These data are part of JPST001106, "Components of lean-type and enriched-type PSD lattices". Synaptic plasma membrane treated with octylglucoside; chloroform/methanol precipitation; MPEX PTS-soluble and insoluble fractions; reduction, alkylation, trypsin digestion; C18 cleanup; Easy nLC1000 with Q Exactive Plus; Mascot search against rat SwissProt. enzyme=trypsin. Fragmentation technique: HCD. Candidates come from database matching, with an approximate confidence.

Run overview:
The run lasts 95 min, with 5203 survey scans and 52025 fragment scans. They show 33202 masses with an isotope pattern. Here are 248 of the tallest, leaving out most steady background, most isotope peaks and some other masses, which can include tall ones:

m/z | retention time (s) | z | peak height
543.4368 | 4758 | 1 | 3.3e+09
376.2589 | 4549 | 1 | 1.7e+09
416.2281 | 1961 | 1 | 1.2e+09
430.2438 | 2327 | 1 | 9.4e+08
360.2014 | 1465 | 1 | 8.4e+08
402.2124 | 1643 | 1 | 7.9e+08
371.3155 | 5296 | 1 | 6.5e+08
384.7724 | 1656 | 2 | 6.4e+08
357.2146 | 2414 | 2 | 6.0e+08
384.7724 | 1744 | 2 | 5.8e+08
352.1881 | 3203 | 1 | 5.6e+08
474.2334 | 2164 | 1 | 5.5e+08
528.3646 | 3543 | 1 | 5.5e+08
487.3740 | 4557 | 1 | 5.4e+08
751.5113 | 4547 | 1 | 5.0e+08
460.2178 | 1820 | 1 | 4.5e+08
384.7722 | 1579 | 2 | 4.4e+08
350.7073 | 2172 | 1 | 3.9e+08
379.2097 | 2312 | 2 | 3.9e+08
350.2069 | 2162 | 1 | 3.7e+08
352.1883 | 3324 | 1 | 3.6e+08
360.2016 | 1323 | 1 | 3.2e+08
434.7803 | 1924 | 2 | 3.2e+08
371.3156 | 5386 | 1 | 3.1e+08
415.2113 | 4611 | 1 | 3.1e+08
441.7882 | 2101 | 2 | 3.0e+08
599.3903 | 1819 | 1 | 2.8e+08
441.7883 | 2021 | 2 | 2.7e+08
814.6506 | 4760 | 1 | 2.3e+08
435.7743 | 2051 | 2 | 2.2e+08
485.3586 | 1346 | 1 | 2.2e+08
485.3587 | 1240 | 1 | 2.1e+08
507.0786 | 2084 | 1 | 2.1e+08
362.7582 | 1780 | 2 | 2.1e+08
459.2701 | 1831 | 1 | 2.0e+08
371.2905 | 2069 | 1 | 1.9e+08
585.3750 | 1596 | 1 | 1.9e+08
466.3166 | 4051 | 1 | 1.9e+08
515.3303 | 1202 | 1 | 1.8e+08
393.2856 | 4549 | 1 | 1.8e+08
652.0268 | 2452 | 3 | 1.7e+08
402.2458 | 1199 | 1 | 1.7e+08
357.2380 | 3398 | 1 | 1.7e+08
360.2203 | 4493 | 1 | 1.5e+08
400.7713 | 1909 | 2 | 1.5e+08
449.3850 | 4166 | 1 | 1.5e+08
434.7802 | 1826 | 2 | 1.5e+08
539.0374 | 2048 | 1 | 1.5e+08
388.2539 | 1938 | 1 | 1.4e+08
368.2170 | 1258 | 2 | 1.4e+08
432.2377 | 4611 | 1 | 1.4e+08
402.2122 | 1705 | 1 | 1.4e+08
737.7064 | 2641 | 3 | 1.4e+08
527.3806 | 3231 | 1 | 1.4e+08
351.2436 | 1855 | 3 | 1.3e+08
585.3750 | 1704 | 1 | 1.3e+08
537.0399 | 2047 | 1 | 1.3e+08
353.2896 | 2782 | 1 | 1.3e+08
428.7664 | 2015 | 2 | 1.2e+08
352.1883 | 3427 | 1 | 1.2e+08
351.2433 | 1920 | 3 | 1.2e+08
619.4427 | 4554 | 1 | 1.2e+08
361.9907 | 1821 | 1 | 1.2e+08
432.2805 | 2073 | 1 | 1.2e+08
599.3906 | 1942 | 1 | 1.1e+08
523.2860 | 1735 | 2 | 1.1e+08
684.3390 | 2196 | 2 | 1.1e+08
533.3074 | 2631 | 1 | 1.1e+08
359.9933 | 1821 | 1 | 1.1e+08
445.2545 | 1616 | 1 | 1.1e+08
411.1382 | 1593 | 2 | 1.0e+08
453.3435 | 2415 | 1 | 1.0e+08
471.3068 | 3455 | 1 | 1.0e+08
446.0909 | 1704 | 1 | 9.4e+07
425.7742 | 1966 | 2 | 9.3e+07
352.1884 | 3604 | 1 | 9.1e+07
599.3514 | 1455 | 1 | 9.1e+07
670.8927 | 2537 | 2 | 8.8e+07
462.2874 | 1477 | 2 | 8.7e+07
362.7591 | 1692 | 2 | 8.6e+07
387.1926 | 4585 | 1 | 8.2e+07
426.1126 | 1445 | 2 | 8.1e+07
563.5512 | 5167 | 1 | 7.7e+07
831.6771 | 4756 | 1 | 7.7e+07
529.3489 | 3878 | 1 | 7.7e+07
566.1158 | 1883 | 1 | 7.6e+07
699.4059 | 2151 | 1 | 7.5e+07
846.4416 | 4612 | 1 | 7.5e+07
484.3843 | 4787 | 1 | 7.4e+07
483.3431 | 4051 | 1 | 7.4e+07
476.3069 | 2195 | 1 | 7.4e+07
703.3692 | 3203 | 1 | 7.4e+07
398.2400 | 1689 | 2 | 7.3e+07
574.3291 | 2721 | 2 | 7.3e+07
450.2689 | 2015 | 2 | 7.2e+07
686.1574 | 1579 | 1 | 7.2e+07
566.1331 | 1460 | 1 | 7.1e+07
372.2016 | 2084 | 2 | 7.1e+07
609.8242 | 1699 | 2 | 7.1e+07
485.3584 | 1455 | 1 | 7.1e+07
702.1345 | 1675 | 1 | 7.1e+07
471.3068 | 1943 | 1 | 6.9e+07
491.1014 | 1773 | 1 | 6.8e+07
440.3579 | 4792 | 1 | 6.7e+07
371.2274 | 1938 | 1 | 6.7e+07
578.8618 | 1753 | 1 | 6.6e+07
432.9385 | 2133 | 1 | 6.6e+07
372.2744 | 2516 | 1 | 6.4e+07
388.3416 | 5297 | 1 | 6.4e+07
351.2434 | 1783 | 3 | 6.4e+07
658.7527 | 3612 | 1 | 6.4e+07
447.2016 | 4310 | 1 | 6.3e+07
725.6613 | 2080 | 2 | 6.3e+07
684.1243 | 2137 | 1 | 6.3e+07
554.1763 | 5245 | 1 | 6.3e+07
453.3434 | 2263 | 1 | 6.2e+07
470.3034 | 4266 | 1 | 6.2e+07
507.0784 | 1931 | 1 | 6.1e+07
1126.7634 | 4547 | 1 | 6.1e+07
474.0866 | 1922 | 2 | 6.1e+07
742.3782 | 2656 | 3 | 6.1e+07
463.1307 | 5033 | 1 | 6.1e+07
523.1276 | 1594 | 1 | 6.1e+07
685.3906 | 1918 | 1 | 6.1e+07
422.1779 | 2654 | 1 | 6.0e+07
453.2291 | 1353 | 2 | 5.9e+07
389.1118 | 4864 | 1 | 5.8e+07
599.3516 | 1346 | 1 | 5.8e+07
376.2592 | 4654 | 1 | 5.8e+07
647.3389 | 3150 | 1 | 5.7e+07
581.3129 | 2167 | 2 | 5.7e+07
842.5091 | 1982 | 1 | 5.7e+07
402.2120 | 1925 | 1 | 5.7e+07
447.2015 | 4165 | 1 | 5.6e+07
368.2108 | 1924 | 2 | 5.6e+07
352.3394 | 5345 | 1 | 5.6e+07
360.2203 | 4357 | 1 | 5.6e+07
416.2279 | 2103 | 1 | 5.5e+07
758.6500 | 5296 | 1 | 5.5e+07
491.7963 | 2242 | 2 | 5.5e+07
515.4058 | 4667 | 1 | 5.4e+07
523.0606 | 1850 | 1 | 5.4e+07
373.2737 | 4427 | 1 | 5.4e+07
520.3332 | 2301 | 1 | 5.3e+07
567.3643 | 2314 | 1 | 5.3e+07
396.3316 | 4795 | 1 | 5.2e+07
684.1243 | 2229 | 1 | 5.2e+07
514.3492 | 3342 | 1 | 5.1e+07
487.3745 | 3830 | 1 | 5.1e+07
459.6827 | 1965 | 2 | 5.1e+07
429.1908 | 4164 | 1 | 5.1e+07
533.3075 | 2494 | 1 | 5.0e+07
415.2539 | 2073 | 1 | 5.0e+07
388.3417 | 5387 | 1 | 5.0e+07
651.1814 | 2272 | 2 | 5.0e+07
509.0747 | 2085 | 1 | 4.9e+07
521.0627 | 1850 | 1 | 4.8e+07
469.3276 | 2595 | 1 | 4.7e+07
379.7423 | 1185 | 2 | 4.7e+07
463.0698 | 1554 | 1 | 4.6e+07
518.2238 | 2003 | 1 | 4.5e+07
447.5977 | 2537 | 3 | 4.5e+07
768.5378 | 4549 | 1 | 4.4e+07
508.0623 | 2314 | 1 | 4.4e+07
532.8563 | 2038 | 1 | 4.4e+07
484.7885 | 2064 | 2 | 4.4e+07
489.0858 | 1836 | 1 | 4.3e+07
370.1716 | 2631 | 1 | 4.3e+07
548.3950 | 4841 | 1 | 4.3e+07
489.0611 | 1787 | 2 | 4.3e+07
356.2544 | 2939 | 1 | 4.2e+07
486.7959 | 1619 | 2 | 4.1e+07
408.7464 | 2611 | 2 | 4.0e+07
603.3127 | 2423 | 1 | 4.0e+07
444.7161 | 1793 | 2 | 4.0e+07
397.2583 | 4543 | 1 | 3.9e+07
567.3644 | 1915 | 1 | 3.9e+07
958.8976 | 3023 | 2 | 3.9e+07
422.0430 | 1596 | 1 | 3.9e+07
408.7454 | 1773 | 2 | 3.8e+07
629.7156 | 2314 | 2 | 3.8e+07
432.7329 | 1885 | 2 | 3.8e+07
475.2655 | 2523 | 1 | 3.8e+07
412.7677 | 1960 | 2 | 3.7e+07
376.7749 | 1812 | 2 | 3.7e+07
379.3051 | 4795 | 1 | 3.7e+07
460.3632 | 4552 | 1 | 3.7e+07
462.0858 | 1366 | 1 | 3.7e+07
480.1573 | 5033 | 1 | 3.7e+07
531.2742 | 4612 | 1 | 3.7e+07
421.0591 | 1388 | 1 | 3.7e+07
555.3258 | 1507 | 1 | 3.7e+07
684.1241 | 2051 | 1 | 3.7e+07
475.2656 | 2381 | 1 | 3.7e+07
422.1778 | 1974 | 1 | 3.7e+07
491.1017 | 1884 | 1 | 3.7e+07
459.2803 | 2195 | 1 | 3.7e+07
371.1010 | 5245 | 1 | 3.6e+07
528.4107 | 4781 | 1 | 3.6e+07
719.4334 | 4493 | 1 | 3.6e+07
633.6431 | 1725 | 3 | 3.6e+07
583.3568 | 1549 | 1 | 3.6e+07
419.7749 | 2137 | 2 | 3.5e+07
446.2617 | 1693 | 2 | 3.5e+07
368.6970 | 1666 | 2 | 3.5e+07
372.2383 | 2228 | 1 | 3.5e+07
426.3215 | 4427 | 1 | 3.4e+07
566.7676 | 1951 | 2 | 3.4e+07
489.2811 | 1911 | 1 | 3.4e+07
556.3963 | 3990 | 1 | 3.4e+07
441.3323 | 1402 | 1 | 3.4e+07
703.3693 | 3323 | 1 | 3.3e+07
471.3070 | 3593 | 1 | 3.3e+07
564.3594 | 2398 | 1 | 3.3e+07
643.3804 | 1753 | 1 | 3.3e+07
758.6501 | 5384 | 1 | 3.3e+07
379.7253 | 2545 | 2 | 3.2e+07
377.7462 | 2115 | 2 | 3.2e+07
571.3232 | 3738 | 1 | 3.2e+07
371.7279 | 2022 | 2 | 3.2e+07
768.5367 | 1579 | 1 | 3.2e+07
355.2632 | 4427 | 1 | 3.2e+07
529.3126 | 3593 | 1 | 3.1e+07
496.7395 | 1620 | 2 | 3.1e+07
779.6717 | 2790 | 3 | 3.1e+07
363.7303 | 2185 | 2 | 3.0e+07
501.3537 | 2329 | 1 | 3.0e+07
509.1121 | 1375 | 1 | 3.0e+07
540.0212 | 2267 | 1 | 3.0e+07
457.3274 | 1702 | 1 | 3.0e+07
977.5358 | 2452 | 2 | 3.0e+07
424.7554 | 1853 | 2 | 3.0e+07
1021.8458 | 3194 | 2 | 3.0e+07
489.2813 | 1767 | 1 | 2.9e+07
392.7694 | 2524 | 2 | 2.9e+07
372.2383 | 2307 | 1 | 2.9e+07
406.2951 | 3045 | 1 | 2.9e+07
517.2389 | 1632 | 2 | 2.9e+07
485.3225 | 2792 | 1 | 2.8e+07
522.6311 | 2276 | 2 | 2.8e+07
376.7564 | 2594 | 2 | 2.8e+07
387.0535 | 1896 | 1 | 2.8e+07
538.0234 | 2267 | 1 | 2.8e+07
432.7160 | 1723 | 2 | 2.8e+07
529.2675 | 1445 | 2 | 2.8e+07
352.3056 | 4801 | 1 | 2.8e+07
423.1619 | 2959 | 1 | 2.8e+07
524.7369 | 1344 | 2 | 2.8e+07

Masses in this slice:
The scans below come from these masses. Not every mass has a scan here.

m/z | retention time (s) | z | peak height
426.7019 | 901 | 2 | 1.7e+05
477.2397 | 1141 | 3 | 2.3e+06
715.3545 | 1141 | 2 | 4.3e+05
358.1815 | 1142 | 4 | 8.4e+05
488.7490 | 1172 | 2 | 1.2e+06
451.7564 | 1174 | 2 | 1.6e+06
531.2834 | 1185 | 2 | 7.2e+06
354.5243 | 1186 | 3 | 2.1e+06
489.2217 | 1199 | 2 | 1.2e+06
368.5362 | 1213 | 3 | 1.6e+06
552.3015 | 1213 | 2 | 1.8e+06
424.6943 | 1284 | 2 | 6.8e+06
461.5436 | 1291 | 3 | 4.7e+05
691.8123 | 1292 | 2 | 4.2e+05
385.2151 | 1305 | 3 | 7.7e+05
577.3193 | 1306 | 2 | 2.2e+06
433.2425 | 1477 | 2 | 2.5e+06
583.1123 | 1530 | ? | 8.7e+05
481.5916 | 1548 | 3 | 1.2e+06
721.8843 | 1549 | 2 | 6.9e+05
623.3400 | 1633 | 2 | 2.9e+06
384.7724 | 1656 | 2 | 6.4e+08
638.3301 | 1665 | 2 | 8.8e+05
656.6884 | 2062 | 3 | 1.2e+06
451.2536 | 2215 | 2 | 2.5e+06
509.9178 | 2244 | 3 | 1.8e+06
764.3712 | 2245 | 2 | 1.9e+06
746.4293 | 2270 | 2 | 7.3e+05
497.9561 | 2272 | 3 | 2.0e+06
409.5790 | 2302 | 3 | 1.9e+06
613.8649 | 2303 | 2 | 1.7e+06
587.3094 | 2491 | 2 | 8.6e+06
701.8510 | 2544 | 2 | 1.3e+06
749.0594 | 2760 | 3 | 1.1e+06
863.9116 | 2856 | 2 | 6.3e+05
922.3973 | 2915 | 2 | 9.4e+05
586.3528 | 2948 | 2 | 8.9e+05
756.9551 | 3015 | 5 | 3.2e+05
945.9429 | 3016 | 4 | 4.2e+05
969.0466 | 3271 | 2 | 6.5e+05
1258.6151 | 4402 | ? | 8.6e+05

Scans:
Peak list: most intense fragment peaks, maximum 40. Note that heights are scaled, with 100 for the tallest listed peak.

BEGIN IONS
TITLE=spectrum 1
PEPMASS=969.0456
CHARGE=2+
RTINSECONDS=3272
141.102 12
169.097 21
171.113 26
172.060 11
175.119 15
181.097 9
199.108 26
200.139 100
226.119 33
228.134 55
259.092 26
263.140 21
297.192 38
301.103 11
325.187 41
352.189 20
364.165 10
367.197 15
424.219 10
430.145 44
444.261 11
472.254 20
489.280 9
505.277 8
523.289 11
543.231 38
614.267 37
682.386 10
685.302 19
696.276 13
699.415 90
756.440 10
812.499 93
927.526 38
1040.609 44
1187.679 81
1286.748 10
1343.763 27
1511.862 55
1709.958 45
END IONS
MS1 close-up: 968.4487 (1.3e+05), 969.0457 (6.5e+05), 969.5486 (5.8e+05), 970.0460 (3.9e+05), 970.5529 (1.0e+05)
ID: [+57.0215]-VAPTPAGVFIDIPISNIR
Chance of being right: 75%
Not ruled out: n/a
Peak identities: y1 at 175.119, y4 at 489.280, y6 at 699.415, y7 at 812.499, y8 at 927.526, y9 at 1040.609, y10 at 1187.679, y11 at 1286.748, y12 at 1343.763, y14 at 1511.862, y14^2+ at 756.440, y16 at 1709.958, b2 at 228.134, b3 at 325.187, b5 at 523.289, y4-17 at 472.254, y6-17 at 682.386, b5-18 at 505.277, a2 at 200.139, a3 at 297.192, internal-AP-28 at 141.102, internal-AP at 169.097, internal-PT-28 at 171.113, internal-PT-18 at 181.097, internal-PT at 199.108, internal-PAG at 226.119, internal-APTP at 367.197, internal-PTPAG at 424.219

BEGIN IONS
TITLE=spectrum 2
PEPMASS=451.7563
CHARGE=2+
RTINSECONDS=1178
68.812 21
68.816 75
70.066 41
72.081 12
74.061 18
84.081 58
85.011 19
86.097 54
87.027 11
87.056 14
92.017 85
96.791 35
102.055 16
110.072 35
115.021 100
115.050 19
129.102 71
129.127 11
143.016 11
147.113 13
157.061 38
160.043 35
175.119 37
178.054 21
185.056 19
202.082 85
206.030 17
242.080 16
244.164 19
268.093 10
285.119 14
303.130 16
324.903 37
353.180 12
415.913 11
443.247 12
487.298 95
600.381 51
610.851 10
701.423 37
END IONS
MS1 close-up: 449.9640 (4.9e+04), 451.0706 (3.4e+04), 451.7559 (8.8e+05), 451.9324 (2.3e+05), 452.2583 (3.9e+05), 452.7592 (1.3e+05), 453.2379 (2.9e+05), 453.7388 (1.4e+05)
ID: SNTLSRPK
Chance of being right: 99%
Not ruled out: n/a
Peak identities: y1 at 147.113, y2 at 244.164, y4 at 487.298, y5 at 600.381, y6 at 701.423, b2 at 202.082, b3 at 303.130, y1-18 at 129.102, b2-17 at 185.056, b3-18 at 285.119, prec-17^2+ at 443.247, P immonium at 70.066, T immonium at 74.061, K-17 immonium at 84.081, L/I immonium at 86.097, N immonium at 87.056

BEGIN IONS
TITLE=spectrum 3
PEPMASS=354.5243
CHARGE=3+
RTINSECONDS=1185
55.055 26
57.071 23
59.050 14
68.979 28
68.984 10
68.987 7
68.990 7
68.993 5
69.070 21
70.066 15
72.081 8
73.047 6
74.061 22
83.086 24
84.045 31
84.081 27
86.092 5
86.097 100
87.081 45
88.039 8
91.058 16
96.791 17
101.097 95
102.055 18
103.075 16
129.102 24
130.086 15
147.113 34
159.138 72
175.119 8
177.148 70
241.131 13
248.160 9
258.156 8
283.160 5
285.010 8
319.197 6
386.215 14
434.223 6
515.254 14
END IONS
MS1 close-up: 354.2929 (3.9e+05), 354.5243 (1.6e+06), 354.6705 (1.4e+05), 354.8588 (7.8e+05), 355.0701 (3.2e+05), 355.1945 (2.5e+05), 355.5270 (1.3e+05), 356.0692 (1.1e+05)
ID: TRQELDATK
Chance of being right: 99%
Not ruled out: n/a
Peak identities: y1 at 147.113, y1^2+ at 74.061, y2 at 248.160, y3 at 319.197, y4 at 434.223, b2 at 258.156, b3 at 386.215, b4 at 515.254, y1-18 at 129.102, y1-17 at 130.086, b2-17 at 241.131, E-18 immonium at 84.045, K-17 immonium at 84.081, L/I immonium at 86.097, D immonium at 88.039, E immonium at 102.055

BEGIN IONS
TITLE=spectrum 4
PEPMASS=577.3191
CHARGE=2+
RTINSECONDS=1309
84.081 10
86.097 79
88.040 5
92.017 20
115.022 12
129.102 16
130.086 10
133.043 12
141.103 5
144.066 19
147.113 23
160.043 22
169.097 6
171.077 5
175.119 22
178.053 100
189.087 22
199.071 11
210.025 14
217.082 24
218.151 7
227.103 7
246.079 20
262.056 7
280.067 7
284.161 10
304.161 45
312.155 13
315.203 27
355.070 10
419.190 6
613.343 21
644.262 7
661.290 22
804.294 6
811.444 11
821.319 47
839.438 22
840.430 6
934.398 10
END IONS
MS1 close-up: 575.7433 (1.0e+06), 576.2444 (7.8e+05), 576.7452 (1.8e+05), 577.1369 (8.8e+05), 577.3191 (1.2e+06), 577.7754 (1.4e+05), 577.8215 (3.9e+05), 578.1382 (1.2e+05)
ID: RSQLQPEPAK
Chance of being right: 90%
Not ruled out: n/a
Peak identities: y1 at 147.113, y2 at 218.151, y3 at 315.203, b5 at 613.343, b7 at 839.438, y1-18 at 129.102, y1-17 at 130.086, a7 at 811.444, K-17 immonium at 84.081, L/I immonium at 86.097

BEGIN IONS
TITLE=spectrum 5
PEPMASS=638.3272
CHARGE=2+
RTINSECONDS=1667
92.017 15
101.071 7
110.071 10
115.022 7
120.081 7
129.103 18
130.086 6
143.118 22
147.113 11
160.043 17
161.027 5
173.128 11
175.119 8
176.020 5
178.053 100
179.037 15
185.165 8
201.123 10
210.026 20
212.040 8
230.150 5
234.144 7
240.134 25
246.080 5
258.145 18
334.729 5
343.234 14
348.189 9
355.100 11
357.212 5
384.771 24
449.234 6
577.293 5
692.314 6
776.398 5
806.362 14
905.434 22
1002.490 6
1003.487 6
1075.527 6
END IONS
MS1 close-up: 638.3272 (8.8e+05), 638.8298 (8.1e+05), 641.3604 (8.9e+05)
ID: LSGIVNDQTNSK
Chance of being right: 90%
Not ruled out: n/a
Peak identities: y1 at 147.113, y2 at 234.144, y3 at 348.189, y4 at 449.234, y5 at 577.293, y6 at 692.314, y7 at 806.362, y8 at 905.434, y10 at 1075.527, b2 at 201.123, b3 at 258.145, y1-18 at 129.103, y1-17 at 130.086, b3-18 at 240.134, a2 at 173.128, a3 at 230.150, internal-SGIV at 357.212, Q immonium at 101.071

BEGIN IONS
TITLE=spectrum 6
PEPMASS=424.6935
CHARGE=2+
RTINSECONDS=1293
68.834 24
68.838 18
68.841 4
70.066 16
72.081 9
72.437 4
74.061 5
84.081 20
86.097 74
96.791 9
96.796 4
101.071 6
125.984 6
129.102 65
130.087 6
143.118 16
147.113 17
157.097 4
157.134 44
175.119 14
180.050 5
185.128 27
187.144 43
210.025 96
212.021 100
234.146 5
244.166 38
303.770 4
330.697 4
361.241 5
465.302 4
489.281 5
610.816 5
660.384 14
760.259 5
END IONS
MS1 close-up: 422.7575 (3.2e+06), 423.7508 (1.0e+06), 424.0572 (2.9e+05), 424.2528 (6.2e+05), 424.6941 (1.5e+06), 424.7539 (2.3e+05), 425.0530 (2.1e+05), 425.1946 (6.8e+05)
ID: no reliable match

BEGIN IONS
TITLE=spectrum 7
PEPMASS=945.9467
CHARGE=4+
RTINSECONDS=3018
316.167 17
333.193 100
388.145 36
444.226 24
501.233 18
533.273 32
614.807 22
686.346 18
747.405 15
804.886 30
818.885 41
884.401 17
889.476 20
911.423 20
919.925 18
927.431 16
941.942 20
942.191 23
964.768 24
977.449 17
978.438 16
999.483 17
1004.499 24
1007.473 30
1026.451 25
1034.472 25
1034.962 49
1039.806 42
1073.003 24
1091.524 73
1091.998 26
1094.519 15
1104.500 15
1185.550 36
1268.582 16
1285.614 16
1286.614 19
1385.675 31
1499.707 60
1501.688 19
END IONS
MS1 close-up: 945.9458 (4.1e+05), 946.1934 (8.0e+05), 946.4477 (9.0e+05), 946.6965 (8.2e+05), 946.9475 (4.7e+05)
ID: DTGNIGQERVDTVNHMADDLINSGHSDAATIAEWK
Chance of being right: 99%
Not ruled out: n/a
Peak identities: y2 at 333.193, y4 at 533.273, y6 at 747.405, y8 at 889.476, y9 at 1004.499, y10 at 1091.524, y11^2+ at 614.807, y12 at 1285.614, y19^2+ at 1007.473, y20^2+ at 1073.003, b4 at 388.145, b5 at 501.233, b11 at 1185.550, b12 at 1286.614, b13 at 1385.675, b14 at 1499.707, b15^2+ at 818.885, b16^2+ at 884.401, b17^2+ at 919.925, b18^2+ at 977.449, b19^2+ at 1034.962, b27^3+ at 964.768, y2-17 at 316.167, y3-18 at 444.226, b12-18 at 1268.582, b17-17^2+ at 911.423, b19-17^2+ at 1026.451

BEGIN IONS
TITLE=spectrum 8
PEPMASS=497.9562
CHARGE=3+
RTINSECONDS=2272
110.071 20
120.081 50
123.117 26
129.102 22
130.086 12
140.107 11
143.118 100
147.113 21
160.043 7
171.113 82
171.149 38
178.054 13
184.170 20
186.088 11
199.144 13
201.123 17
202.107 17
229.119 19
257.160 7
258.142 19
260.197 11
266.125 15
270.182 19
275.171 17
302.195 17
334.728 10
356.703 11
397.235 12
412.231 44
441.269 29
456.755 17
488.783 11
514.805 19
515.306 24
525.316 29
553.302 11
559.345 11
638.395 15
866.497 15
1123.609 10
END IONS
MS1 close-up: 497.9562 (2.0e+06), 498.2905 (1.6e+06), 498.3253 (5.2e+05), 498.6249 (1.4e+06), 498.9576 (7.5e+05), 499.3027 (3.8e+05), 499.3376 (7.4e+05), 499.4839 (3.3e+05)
ID: VAVVEQDLIIHQK
Chance of being right: 99%
Not ruled out: n/a
Peak identities: y1 at 147.113, y2 at 275.171, y3 at 412.231, y4 at 525.316, y5 at 638.395, y9 at 1123.609, b2 at 171.113, b3 at 270.182, y1-18 at 129.102, y1-17 at 130.086, y2-18 at 257.160, y2-17 at 258.142, y8-18^2+ at 488.783, y9-18^2+ at 553.302, a2 at 143.118, internal-VV-28 at 171.149, internal-VV at 199.144, internal-VE-28 at 201.123, internal-VE at 229.119, internal-HQ at 266.125, H immonium at 110.071

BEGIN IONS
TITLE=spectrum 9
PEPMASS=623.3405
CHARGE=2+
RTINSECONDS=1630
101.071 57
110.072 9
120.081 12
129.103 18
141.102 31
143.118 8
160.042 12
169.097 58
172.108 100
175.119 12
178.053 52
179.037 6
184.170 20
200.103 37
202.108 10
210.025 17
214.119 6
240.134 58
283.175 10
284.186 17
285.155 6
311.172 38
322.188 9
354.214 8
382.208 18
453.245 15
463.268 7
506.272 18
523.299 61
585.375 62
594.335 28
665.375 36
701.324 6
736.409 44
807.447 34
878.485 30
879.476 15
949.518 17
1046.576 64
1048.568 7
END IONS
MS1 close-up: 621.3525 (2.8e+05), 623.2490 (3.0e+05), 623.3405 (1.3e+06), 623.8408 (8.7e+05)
ID: [+57.0215]-AAPAAAAAAPPGPR
Chance of being right: 70%
Not ruled out: n/a
Peak identities: y1 at 175.119, y5 at 523.299, y6 at 594.335, y7 at 665.375, y8 at 736.409, y9 at 807.447, y10 at 878.485, y11 at 949.518, y12 at 1046.576, b2 at 200.103, y5-17 at 506.272, a1 at 101.071, a2 at 172.108, internal-AP-28 at 141.102, internal-AP at 169.097, internal-AAA at 214.119, internal-APA at 240.134, internal-AAAA at 285.155, internal-APAA at 311.172, internal-PAAAA at 382.208, internal-PAAAAA at 453.245

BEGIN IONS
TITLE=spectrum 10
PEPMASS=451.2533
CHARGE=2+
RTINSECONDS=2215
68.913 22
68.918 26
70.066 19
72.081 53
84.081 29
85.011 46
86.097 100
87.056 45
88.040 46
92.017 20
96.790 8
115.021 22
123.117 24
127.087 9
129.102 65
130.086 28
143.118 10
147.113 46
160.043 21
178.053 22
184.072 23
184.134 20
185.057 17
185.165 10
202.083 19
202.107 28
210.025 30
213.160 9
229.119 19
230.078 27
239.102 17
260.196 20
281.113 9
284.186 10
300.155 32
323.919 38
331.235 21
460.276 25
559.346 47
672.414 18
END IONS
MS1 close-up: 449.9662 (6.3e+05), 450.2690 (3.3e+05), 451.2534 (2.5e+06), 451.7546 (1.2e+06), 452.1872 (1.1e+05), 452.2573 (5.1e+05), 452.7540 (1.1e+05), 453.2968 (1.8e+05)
ID: NDLVEALK
Chance of being right: 95%
Not ruled out: n/a
Peak identities: y1 at 147.113, y2 at 260.196, y3 at 331.235, y4 at 460.276, y5 at 559.346, b2 at 230.078, y1-18 at 129.102, y1-17 at 130.086, a1 at 87.056, a2 at 202.083, internal-VEA at 300.155, V immonium at 72.081, K-17 immonium at 84.081, L/I immonium at 86.097, D immonium at 88.040

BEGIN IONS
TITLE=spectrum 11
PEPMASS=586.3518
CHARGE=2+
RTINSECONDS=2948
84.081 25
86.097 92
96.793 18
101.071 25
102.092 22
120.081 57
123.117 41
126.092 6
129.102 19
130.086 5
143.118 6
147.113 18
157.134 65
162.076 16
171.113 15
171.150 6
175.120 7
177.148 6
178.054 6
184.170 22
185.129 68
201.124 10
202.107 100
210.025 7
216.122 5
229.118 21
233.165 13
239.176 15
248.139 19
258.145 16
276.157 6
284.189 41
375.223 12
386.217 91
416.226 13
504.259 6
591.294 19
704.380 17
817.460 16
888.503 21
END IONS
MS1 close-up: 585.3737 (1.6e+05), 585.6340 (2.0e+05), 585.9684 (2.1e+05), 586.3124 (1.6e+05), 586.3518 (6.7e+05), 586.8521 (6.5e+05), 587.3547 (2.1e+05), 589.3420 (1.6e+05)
ID: ALVALLSEVEK
Chance of being right: 99%
Not ruled out: n/a
Peak identities: y1 at 147.113, y2 at 276.157, y3 at 375.223, y4 at 504.259, y5 at 591.294, y6 at 704.380, y7 at 817.460, y8 at 888.503, b2 at 185.129, y1-18 at 129.102, y1-17 at 130.086, y2-18 at 258.145, a2 at 157.134, K-17 immonium at 84.081, L/I immonium at 86.097

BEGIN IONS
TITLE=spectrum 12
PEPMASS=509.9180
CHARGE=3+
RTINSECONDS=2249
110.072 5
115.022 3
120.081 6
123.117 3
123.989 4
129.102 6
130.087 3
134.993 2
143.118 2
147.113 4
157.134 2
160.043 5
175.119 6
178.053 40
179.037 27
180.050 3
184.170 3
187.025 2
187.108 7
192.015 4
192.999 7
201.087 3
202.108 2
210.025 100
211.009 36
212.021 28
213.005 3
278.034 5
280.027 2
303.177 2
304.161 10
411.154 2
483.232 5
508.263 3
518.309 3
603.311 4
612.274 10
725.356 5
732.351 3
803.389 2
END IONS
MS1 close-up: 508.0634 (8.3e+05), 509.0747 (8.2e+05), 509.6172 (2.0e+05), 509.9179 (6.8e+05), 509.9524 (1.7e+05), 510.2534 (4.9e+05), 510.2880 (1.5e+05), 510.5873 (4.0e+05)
ID: RNPDELAEALDER
Chance of being right: 90%
Not ruled out: n/a
Peak identities: y1 at 175.119, y2 at 304.161, y5 at 603.311, y6 at 732.351, y7 at 803.389, b4 at 483.232, b5 at 612.274, b6 at 725.356

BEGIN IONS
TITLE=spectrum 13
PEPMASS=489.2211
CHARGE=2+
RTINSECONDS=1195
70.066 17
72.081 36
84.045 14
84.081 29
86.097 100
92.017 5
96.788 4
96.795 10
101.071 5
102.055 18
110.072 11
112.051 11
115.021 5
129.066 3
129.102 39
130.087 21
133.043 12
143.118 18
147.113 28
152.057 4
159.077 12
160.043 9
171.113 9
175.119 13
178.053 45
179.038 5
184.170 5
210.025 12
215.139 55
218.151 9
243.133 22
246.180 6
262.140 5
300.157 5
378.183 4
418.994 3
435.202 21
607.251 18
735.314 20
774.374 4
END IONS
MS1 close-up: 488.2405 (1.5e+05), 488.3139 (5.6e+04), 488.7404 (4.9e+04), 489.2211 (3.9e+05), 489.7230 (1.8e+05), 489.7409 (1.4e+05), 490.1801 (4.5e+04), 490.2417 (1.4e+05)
ID: LEGAGDGC[+57.0215]AK
Chance of being right: 99%
Not ruled out: n/a
Peak identities: y1 at 147.113, y2 at 218.151, y3 at 378.183, y4 at 435.202, y6 at 607.251, y8 at 735.314, b2 at 243.133, b3 at 300.157, y1-18 at 129.102, y1-17 at 130.087, a2 at 215.139, internal-GA-28 at 101.071, internal-GA at 129.066, E-18 immonium at 84.045, K-17 immonium at 84.081, L/I immonium at 86.097, E immonium at 102.055, C(cam) immonium at 133.043

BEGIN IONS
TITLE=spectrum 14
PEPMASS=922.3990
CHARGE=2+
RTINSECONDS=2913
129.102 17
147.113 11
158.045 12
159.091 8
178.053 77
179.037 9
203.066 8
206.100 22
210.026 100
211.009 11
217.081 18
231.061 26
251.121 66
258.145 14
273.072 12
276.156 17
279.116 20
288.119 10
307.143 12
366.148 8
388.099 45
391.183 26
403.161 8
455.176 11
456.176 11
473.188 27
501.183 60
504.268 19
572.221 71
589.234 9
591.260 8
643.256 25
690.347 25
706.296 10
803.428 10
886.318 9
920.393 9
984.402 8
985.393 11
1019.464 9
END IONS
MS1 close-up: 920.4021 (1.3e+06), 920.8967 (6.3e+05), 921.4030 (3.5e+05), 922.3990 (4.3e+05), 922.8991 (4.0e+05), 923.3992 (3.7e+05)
ID: MFSEADAC[+57.0215]ELWIDEK
Chance of being right: 99%
Not ruled out: n/a
Peak identities: y1 at 147.113, y2 at 276.156, y3 at 391.183, y4 at 504.268, y5 at 690.347, y6 at 803.428, b2 at 279.116, b3 at 366.148, y1-18 at 129.102, y2-18 at 258.145, a2 at 251.121, internal-SEA at 288.119, W immonium at 159.091

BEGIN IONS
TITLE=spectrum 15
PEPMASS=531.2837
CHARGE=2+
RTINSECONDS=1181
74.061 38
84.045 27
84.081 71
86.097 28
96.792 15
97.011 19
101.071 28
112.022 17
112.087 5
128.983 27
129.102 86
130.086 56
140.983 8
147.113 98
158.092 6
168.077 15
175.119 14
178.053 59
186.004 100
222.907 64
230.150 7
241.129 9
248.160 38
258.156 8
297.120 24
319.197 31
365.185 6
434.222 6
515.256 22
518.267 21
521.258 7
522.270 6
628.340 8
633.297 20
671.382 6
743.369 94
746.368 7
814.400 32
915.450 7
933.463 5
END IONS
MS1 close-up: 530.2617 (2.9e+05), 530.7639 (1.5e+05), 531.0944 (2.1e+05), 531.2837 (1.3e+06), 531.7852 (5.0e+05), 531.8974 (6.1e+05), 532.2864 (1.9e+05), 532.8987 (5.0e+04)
Same neutral mass as scan 3, at another charge and at about the same time. Recurring here: that scan's b2, b4, y1, y2, y3 and y4.
ID: TRQELDATK
Chance of being right: 99%
Not ruled out: n/a
Peak identities: y1 at 147.113, y2 at 248.160, y3 at 319.197, y4 at 434.222, b2 at 258.156, b4 at 515.256, b5 at 628.340, b6 at 743.369, b7 at 814.400, b8 at 915.450, y1-18 at 129.102, y1-17 at 130.086, y2-18 at 230.150, b2-17 at 241.129, a1 at 74.061, E-18 immonium at 84.045, K-17 immonium at 84.081, L/I immonium at 86.097, Q immonium at 101.071, R-17 immonium at 112.087

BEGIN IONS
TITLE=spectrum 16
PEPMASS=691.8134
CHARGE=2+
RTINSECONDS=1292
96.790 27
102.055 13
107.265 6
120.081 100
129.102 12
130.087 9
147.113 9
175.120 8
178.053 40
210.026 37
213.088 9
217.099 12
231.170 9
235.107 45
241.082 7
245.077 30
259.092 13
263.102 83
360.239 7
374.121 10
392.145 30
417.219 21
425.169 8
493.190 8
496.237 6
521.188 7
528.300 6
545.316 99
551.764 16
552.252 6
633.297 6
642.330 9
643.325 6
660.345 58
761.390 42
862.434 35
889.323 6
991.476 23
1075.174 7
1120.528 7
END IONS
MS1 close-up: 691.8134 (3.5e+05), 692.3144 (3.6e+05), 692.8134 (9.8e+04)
ID: FDEETTNGEGRK
Chance of being right: 99%
Not ruled out: n/a
Peak identities: y1 at 147.113, y3 at 360.239, y6 at 660.345, y7 at 761.390, y8 at 862.434, y9 at 991.476, y9^2+ at 496.237, y10 at 1120.528, b2 at 263.102, b3 at 392.145, b4 at 521.188, y1-18 at 129.102, y1-17 at 130.087, y6-18 at 642.330, y6-17 at 643.325, y10-18^2+ at 551.764, y10-17^2+ at 552.252, a2 at 235.107, a4 at 493.190, internal-EE-18 at 241.082, internal-DE at 245.077, internal-EE at 259.092, internal-DEE at 374.121, E immonium at 102.055, F immonium at 120.081

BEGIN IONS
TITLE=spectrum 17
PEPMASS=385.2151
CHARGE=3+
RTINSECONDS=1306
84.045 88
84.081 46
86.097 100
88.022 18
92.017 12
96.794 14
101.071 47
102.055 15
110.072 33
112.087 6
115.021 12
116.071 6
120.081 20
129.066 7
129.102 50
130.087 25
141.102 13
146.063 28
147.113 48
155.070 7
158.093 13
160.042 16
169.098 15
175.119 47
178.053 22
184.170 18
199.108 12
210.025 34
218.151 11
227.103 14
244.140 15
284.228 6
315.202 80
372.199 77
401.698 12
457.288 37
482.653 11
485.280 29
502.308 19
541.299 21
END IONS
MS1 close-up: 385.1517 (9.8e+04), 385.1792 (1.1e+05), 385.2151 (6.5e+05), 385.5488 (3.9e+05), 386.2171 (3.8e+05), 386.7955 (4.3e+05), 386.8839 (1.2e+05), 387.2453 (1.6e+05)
The same neutral mass as scan 4, at another charge and at about the same time. Shared peaks include scan 4's y1, y2 and y3.
ID: RSQLQPEPAK
Chance of being right: 99%
Not ruled out: n/a
Peak identities: y1 at 147.113, y2 at 218.151, y3 at 315.202, y5 at 541.299, b2 at 244.140, b3 at 372.199, b4 at 485.280, y1-18 at 129.102, y1-17 at 130.087, a4 at 457.288, E-18 immonium at 84.045, K-17 immonium at 84.081, L/I immonium at 86.097, Q immonium at 101.071, E immonium at 102.055, R-17 immonium at 112.087

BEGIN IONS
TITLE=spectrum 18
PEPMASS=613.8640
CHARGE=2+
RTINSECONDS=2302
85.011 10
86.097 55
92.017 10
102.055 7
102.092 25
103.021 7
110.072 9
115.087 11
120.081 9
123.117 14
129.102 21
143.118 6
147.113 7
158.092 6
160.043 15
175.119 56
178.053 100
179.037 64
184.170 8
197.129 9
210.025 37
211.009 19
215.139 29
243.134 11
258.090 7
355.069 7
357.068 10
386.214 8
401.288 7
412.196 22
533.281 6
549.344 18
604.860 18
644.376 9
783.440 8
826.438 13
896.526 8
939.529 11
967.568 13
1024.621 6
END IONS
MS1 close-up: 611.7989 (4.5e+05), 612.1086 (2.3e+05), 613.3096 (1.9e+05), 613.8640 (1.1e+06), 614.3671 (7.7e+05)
ID: ELALRNELIR
Chance of being right: 99%
Not ruled out: n/a
Peak identities: y1 at 175.119, y3 at 401.288, y5 at 644.376, y9^2+ at 549.344, b2 at 243.134, b7 at 826.438, b8 at 939.529, y1-17 at 158.092, y6-17 at 783.440, y7-17 at 896.526, y8-17 at 967.568, a1 at 102.055, a2 at 215.139, prec-18^2+ at 604.860, L/I immonium at 86.097

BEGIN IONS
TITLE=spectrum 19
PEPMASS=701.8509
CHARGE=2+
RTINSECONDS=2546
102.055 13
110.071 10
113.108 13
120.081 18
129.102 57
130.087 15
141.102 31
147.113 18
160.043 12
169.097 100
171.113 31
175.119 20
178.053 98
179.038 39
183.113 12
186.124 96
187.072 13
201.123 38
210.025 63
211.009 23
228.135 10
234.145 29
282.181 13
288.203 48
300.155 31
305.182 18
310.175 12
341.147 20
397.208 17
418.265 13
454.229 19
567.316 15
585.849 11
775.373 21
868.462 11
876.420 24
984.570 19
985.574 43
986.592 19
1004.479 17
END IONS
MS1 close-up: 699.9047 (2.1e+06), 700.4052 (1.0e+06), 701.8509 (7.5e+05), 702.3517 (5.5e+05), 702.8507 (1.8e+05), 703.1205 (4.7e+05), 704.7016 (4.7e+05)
ID: LGEVQTGWEDLR
Chance of being right: 99%
Not ruled out: n/a
Peak identities: y1 at 175.119, y2 at 288.203, y6 at 775.373, y7 at 876.420, y8 at 1004.479, b2 at 171.113, b3 at 300.155, E immonium at 102.055

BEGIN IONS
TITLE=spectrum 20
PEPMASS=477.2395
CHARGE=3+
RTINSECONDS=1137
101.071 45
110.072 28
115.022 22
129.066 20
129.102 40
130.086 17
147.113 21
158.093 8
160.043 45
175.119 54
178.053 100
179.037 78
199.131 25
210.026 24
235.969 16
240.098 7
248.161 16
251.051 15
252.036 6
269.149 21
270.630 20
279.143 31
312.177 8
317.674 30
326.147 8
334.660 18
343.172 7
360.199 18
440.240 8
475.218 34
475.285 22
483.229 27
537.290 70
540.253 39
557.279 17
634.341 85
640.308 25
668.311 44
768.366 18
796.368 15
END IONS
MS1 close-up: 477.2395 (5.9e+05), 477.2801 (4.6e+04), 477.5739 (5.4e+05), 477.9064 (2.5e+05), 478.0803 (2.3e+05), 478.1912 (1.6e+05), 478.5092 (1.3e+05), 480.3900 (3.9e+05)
ID: DRGPGGQQPPQHR
Chance of being right: 99%
Not ruled out: n/a
Peak identities: y1 at 175.119, y2 at 312.177, y3 at 440.240, y4 at 537.290, y4^2+ at 269.149, y5 at 634.341, y5^2+ at 317.674, b5 at 483.229, b6 at 540.253, b6^2+ at 270.630, b7 at 668.311, b7^2+ at 334.660, b8 at 796.368, y1-17 at 158.093, b7-17^2+ at 326.147, Q immonium at 101.071, H immonium at 110.072

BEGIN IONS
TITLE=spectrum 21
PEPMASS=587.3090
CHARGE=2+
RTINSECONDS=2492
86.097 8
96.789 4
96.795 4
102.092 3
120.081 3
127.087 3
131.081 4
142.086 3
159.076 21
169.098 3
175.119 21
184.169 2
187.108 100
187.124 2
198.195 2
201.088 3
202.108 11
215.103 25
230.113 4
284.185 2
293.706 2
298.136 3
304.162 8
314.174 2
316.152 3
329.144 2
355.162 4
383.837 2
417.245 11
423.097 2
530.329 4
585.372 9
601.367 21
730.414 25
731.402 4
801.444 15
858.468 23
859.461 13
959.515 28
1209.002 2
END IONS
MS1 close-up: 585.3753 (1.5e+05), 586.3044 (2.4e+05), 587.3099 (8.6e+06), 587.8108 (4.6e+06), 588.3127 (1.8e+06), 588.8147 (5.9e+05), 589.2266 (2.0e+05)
ID: DVTGAEALLER
Chance of being right: 99%
Not ruled out: n/a
Peak identities: y1 at 175.119, y2 at 304.162, y3 at 417.245, y4 at 530.329, y5 at 601.367, y6 at 730.414, y7 at 801.444, y8 at 858.468, y9 at 959.515, b2 at 215.103, b3 at 316.152, b3-18 at 298.136, b4-18 at 355.162, a2 at 187.108, internal-TG-28 at 131.081, internal-TG at 159.076, internal-AE at 201.088, internal-TGA at 230.113, internal-EAL at 314.174, internal-GAEA at 329.144, L/I immonium at 86.097

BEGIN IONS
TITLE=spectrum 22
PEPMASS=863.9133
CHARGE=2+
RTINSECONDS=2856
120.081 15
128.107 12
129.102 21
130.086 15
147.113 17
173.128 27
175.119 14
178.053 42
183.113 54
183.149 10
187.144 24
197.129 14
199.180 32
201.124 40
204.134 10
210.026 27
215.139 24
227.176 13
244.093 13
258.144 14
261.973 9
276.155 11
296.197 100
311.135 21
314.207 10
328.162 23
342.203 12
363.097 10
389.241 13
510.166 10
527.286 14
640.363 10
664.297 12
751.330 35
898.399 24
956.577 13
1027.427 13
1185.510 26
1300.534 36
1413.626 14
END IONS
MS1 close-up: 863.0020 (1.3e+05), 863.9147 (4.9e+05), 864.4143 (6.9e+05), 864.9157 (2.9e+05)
ID: VTLLDGTEFSC[+57.0215]DLEK
Chance of being right: 99%
Not ruled out: n/a
Peak identities: y1 at 147.113, y2 at 276.155, y3 at 389.241, y5 at 664.297, y6 at 751.330, y7 at 898.399, y10 at 1185.510, y11 at 1300.534, y12 at 1413.626, b2 at 201.124, b3 at 314.207, y1-18 at 129.102, y1-17 at 130.086, y2-18 at 258.144, b2-18 at 183.113, b3-18 at 296.197, a2 at 173.128, internal-TL-28 at 187.144, internal-TL-18 at 197.129, internal-LL-28 at 199.180, internal-TL at 215.139, internal-LL at 227.176, internal-LLD at 342.203, internal-SC[+57.0215]D at 363.097, internal-FSC[+57.0215]D at 510.166, F immonium at 120.081

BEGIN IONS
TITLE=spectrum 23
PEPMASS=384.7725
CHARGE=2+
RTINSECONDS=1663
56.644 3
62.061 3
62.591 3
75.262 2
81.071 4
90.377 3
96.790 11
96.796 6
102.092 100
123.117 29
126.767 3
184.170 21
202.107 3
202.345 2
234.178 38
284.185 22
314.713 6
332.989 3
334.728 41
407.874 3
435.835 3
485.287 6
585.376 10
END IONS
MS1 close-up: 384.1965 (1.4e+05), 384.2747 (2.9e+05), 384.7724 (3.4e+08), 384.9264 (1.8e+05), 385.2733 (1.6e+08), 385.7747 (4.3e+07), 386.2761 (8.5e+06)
ID: unidentified

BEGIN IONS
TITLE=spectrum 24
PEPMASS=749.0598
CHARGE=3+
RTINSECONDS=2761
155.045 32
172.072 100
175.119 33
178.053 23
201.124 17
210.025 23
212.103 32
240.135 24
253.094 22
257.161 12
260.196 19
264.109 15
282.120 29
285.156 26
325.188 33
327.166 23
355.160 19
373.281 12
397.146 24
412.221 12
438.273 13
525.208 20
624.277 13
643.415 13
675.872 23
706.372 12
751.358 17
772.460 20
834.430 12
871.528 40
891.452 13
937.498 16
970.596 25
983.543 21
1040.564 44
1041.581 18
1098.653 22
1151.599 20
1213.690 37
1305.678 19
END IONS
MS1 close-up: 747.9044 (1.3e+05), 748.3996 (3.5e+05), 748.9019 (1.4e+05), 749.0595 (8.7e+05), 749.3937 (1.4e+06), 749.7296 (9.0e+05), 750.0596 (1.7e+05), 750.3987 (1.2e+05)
ID: GNLSPNLLMHQGPPDTAELIK
Chance of being right: 90%
Not ruled out: n/a
Peak identities: y2 at 260.196, y3 at 373.281, y9 at 983.543, y10 at 1040.564, y12 at 1305.678, y17^2+ at 937.498, b2 at 172.072, b3 at 285.156, y11-17 at 1151.599, b2-17 at 155.045, b4-17 at 355.160, a3 at 257.161, internal-PNL at 325.188, internal-NLSP at 412.221, internal-PNLL at 438.273, internal-PNLLMH at 706.372
Further peaks fit a co-eluting peptide: SGHDQVVELLLER [z=2] - y1 at 175.119, b3 at 282.120, b4 at 397.146, b5 at 525.208, b6 at 624.277, y5 at 643.415, y6 at 772.460, y7 at 871.528, y8 at 970.596, y9 at 1098.653

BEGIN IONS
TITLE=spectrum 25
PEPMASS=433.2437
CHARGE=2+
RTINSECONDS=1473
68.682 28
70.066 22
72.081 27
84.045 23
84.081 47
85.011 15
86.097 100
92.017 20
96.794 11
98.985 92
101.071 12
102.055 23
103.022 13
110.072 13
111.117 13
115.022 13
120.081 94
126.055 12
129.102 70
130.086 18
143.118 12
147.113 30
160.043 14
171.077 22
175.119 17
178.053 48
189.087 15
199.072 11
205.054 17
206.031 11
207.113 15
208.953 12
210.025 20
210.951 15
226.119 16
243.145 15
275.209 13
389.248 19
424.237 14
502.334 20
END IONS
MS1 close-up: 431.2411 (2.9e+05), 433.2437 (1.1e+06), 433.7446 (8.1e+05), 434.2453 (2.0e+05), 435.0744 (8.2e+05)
ID: ESFLNKK
Chance of being right: 95%
Not ruled out: n/a
Peak identities: y1 at 147.113, y2 at 275.209, y3 at 389.248, y4 at 502.334, y1-18 at 129.102, y1-17 at 130.086, b2-18 at 199.072, a1 at 102.055, a2 at 189.087, prec-18^2+ at 424.237, E-18 immonium at 84.045, K-17 immonium at 84.081, L/I immonium at 86.097, F immonium at 120.081

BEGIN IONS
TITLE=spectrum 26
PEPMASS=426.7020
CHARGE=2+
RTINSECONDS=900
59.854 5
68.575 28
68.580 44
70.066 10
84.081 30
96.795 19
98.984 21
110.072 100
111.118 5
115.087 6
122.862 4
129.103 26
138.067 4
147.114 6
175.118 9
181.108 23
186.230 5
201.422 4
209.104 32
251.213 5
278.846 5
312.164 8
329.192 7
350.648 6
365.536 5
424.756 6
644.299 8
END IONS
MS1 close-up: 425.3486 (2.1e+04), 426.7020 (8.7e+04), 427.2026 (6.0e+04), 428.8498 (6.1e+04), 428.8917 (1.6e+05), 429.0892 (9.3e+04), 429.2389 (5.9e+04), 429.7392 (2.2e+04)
ID: HAGEEPGR
Chance of being right: 80%
Not ruled out: n/a
Peak identities: y1 at 175.118, y3 at 329.192, y6 at 644.299, b2 at 209.104, y3-17 at 312.164, a2 at 181.108, P immonium at 70.066, H immonium at 110.072

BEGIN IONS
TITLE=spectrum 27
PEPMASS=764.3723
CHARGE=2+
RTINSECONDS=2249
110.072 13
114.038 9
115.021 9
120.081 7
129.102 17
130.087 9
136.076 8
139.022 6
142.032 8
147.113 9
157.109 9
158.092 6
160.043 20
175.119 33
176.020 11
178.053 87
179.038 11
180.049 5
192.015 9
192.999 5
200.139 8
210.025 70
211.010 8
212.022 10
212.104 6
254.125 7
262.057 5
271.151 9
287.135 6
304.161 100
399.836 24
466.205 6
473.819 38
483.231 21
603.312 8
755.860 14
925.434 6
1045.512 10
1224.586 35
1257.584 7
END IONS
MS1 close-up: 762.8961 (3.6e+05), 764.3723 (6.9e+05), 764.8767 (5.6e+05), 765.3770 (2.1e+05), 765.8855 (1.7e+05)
Same neutral mass as scan 12, at another charge and at about the same time. Recurring here: scan 12's b4, y1, y2 and y5.
ID: RNPDELAEALDER
Chance of being right: 90%
Not ruled out: n/a
Peak identities: y1 at 175.119, y2 at 304.161, y5 at 603.312, y9 at 1045.512, y11 at 1257.584, b2 at 271.151, b4 at 483.231, b8 at 925.434, b11 at 1224.586, y1-18 at 157.109, y1-17 at 158.092, y2-17 at 287.135, b2-17 at 254.125, b4-17 at 466.205, prec-17^2+ at 755.860

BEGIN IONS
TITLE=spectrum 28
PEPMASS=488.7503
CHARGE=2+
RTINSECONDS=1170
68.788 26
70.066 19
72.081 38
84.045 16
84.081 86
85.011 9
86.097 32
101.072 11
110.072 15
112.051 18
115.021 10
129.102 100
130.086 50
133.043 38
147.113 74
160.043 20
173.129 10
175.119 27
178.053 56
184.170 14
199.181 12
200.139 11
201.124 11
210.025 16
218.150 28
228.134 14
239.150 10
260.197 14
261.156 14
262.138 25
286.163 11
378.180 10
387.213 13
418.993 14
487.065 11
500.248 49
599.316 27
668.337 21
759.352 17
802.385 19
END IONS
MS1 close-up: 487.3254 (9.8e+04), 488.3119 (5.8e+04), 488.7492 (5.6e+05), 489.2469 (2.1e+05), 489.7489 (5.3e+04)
ID: VREDVC[+57.0215]AK
Chance of being right: 98%
Not ruled out: n/a
Peak identities: y1 at 147.113, y2 at 218.150, y3 at 378.180, b4 at 500.248, b5 at 599.316, b6 at 759.352, y1-18 at 129.102, y1-17 at 130.086, y2-18 at 200.139, y2-17 at 201.124, b2-17 at 239.150, V immonium at 72.081, E-18 immonium at 84.045, K-17 immonium at 84.081, C(cam) immonium at 133.043

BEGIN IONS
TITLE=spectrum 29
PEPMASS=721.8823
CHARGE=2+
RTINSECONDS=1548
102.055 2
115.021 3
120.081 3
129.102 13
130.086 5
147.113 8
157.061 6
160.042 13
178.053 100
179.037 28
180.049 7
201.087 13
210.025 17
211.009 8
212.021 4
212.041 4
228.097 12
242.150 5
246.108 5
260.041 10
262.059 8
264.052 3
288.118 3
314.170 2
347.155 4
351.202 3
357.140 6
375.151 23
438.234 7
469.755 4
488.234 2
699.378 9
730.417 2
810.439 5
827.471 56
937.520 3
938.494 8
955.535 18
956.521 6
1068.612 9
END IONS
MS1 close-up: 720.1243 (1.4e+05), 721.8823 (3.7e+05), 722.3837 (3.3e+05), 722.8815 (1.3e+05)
ID: SSAEIQPAEQVRK
Chance of being right: 99%
Not ruled out: n/a
Peak identities: y1 at 147.113, y6 at 730.417, y7 at 827.471, y8 at 955.535, y9 at 1068.612, b3 at 246.108, b4 at 375.151, b5 at 488.234, y1-18 at 129.102, y1-17 at 130.086, y7-17 at 810.439, y8-18 at 937.520, y8-17 at 938.494, y8-17^2+ at 469.755, b2-18 at 157.061, b3-18 at 228.097, b4-18 at 357.140, a4 at 347.155, internal-SAE at 288.118, internal-AEI at 314.170, E immonium at 102.055

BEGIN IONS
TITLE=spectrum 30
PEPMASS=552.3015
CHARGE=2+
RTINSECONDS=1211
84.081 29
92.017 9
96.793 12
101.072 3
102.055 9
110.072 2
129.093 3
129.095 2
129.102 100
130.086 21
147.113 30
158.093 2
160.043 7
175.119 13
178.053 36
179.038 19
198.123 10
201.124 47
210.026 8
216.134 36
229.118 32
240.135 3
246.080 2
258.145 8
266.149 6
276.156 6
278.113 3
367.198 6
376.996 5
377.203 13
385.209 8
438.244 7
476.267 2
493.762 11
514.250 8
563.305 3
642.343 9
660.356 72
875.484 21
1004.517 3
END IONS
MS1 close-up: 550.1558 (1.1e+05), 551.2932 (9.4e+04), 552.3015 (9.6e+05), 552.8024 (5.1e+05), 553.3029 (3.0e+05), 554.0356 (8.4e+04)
ID: VESKPSVTEK
Chance of being right: 99%
Not ruled out: n/a
Peak identities: y1 at 147.113, y2 at 276.156, y3 at 377.203, y4 at 476.267, y5 at 563.305, y6 at 660.356, y8 at 875.484, y8^2+ at 438.244, y9 at 1004.517, b2 at 229.118, y1-18 at 129.102, y1-17 at 130.086, y2-18 at 258.145, y6-18 at 642.343, y9-18^2+ at 493.762, a2 at 201.124, internal-SK-18 at 198.123, internal-SK at 216.134, internal-PSVT at 385.209, internal-PSVTE at 514.250, K-17 immonium at 84.081, E immonium at 102.055

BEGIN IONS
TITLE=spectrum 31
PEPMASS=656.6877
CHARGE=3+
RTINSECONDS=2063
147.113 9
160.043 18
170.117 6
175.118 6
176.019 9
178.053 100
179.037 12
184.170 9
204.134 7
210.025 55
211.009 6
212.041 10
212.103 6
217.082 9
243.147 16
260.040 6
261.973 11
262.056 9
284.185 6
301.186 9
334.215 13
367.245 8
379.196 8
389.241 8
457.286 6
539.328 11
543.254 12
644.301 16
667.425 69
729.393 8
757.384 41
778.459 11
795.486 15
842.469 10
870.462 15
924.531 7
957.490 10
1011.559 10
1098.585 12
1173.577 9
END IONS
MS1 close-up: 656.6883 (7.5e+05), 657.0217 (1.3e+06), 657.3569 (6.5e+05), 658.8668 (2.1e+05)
ID: SSRPDTLLSSEQPLRPGK
Chance of being right: 99%
Not ruled out: n/a
Peak identities: y1 at 147.113, y2 at 204.134, y3 at 301.186, y4 at 457.286, y6 at 667.425, y6^2+ at 334.215, y7 at 795.486, y8 at 924.531, y9 at 1011.559, y10 at 1098.585, b5 at 543.254, b6 at 644.301, b7 at 757.384, b7^2+ at 379.196, b8 at 870.462, b9 at 957.490, b11 at 1173.577, y7-17 at 778.459, a7 at 729.393, a8 at 842.469, internal-DT at 217.082, internal-PLR at 367.245

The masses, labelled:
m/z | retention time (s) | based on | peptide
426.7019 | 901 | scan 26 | HAGEEPGR (uncertain)
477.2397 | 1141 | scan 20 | DRGPGGQQPPQHR
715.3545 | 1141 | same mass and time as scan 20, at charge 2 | DRGPGGQQPPQHR
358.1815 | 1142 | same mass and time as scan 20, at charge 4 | DRGPGGQQPPQHR
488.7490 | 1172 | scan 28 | VREDVC[+57.0215]AK
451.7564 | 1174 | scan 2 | SNTLSRPK
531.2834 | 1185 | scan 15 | TRQELDATK
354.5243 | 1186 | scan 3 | TRQELDATK
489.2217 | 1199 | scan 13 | LEGAGDGC[+57.0215]AK
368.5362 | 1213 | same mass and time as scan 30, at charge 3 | VESKPSVTEK
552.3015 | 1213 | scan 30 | VESKPSVTEK
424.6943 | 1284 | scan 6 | no label
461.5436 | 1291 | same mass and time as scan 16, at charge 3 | FDEETTNGEGRK
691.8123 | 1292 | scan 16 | FDEETTNGEGRK
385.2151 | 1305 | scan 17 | RSQLQPEPAK
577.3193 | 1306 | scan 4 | RSQLQPEPAK
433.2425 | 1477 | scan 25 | ESFLNKK
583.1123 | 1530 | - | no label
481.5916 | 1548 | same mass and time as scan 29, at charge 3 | SSAEIQPAEQVRK
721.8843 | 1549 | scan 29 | SSAEIQPAEQVRK
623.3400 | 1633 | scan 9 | [+57.0215]-AAPAAAAAAPPGPR (uncertain)
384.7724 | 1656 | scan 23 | no label
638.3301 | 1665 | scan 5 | LSGIVNDQTNSK
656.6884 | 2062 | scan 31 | SSRPDTLLSSEQPLRPGK
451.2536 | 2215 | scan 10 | NDLVEALK
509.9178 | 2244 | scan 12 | RNPDELAEALDER
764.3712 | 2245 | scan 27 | RNPDELAEALDER
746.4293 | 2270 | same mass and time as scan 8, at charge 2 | VAVVEQDLIIHQK
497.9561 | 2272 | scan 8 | VAVVEQDLIIHQK
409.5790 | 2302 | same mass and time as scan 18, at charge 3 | ELALRNELIR
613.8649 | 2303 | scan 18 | ELALRNELIR
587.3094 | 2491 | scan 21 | DVTGAEALLER
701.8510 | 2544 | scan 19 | LGEVQTGWEDLR
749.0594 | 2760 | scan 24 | GNLSPNLLMHQGPPDTAELIK
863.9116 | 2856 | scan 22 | VTLLDGTEFSC[+57.0215]DLEK
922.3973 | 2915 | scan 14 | MFSEADAC[+57.0215]ELWIDEK
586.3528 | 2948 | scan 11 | ALVALLSEVEK
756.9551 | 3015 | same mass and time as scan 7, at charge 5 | DTGNIGQERVDTVNHMADDLINSGHSDAATIAEWK
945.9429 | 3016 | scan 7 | DTGNIGQERVDTVNHMADDLINSGHSDAATIAEWK
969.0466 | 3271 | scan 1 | [+57.0215]-VAPTPAGVFIDIPISNIR (uncertain)
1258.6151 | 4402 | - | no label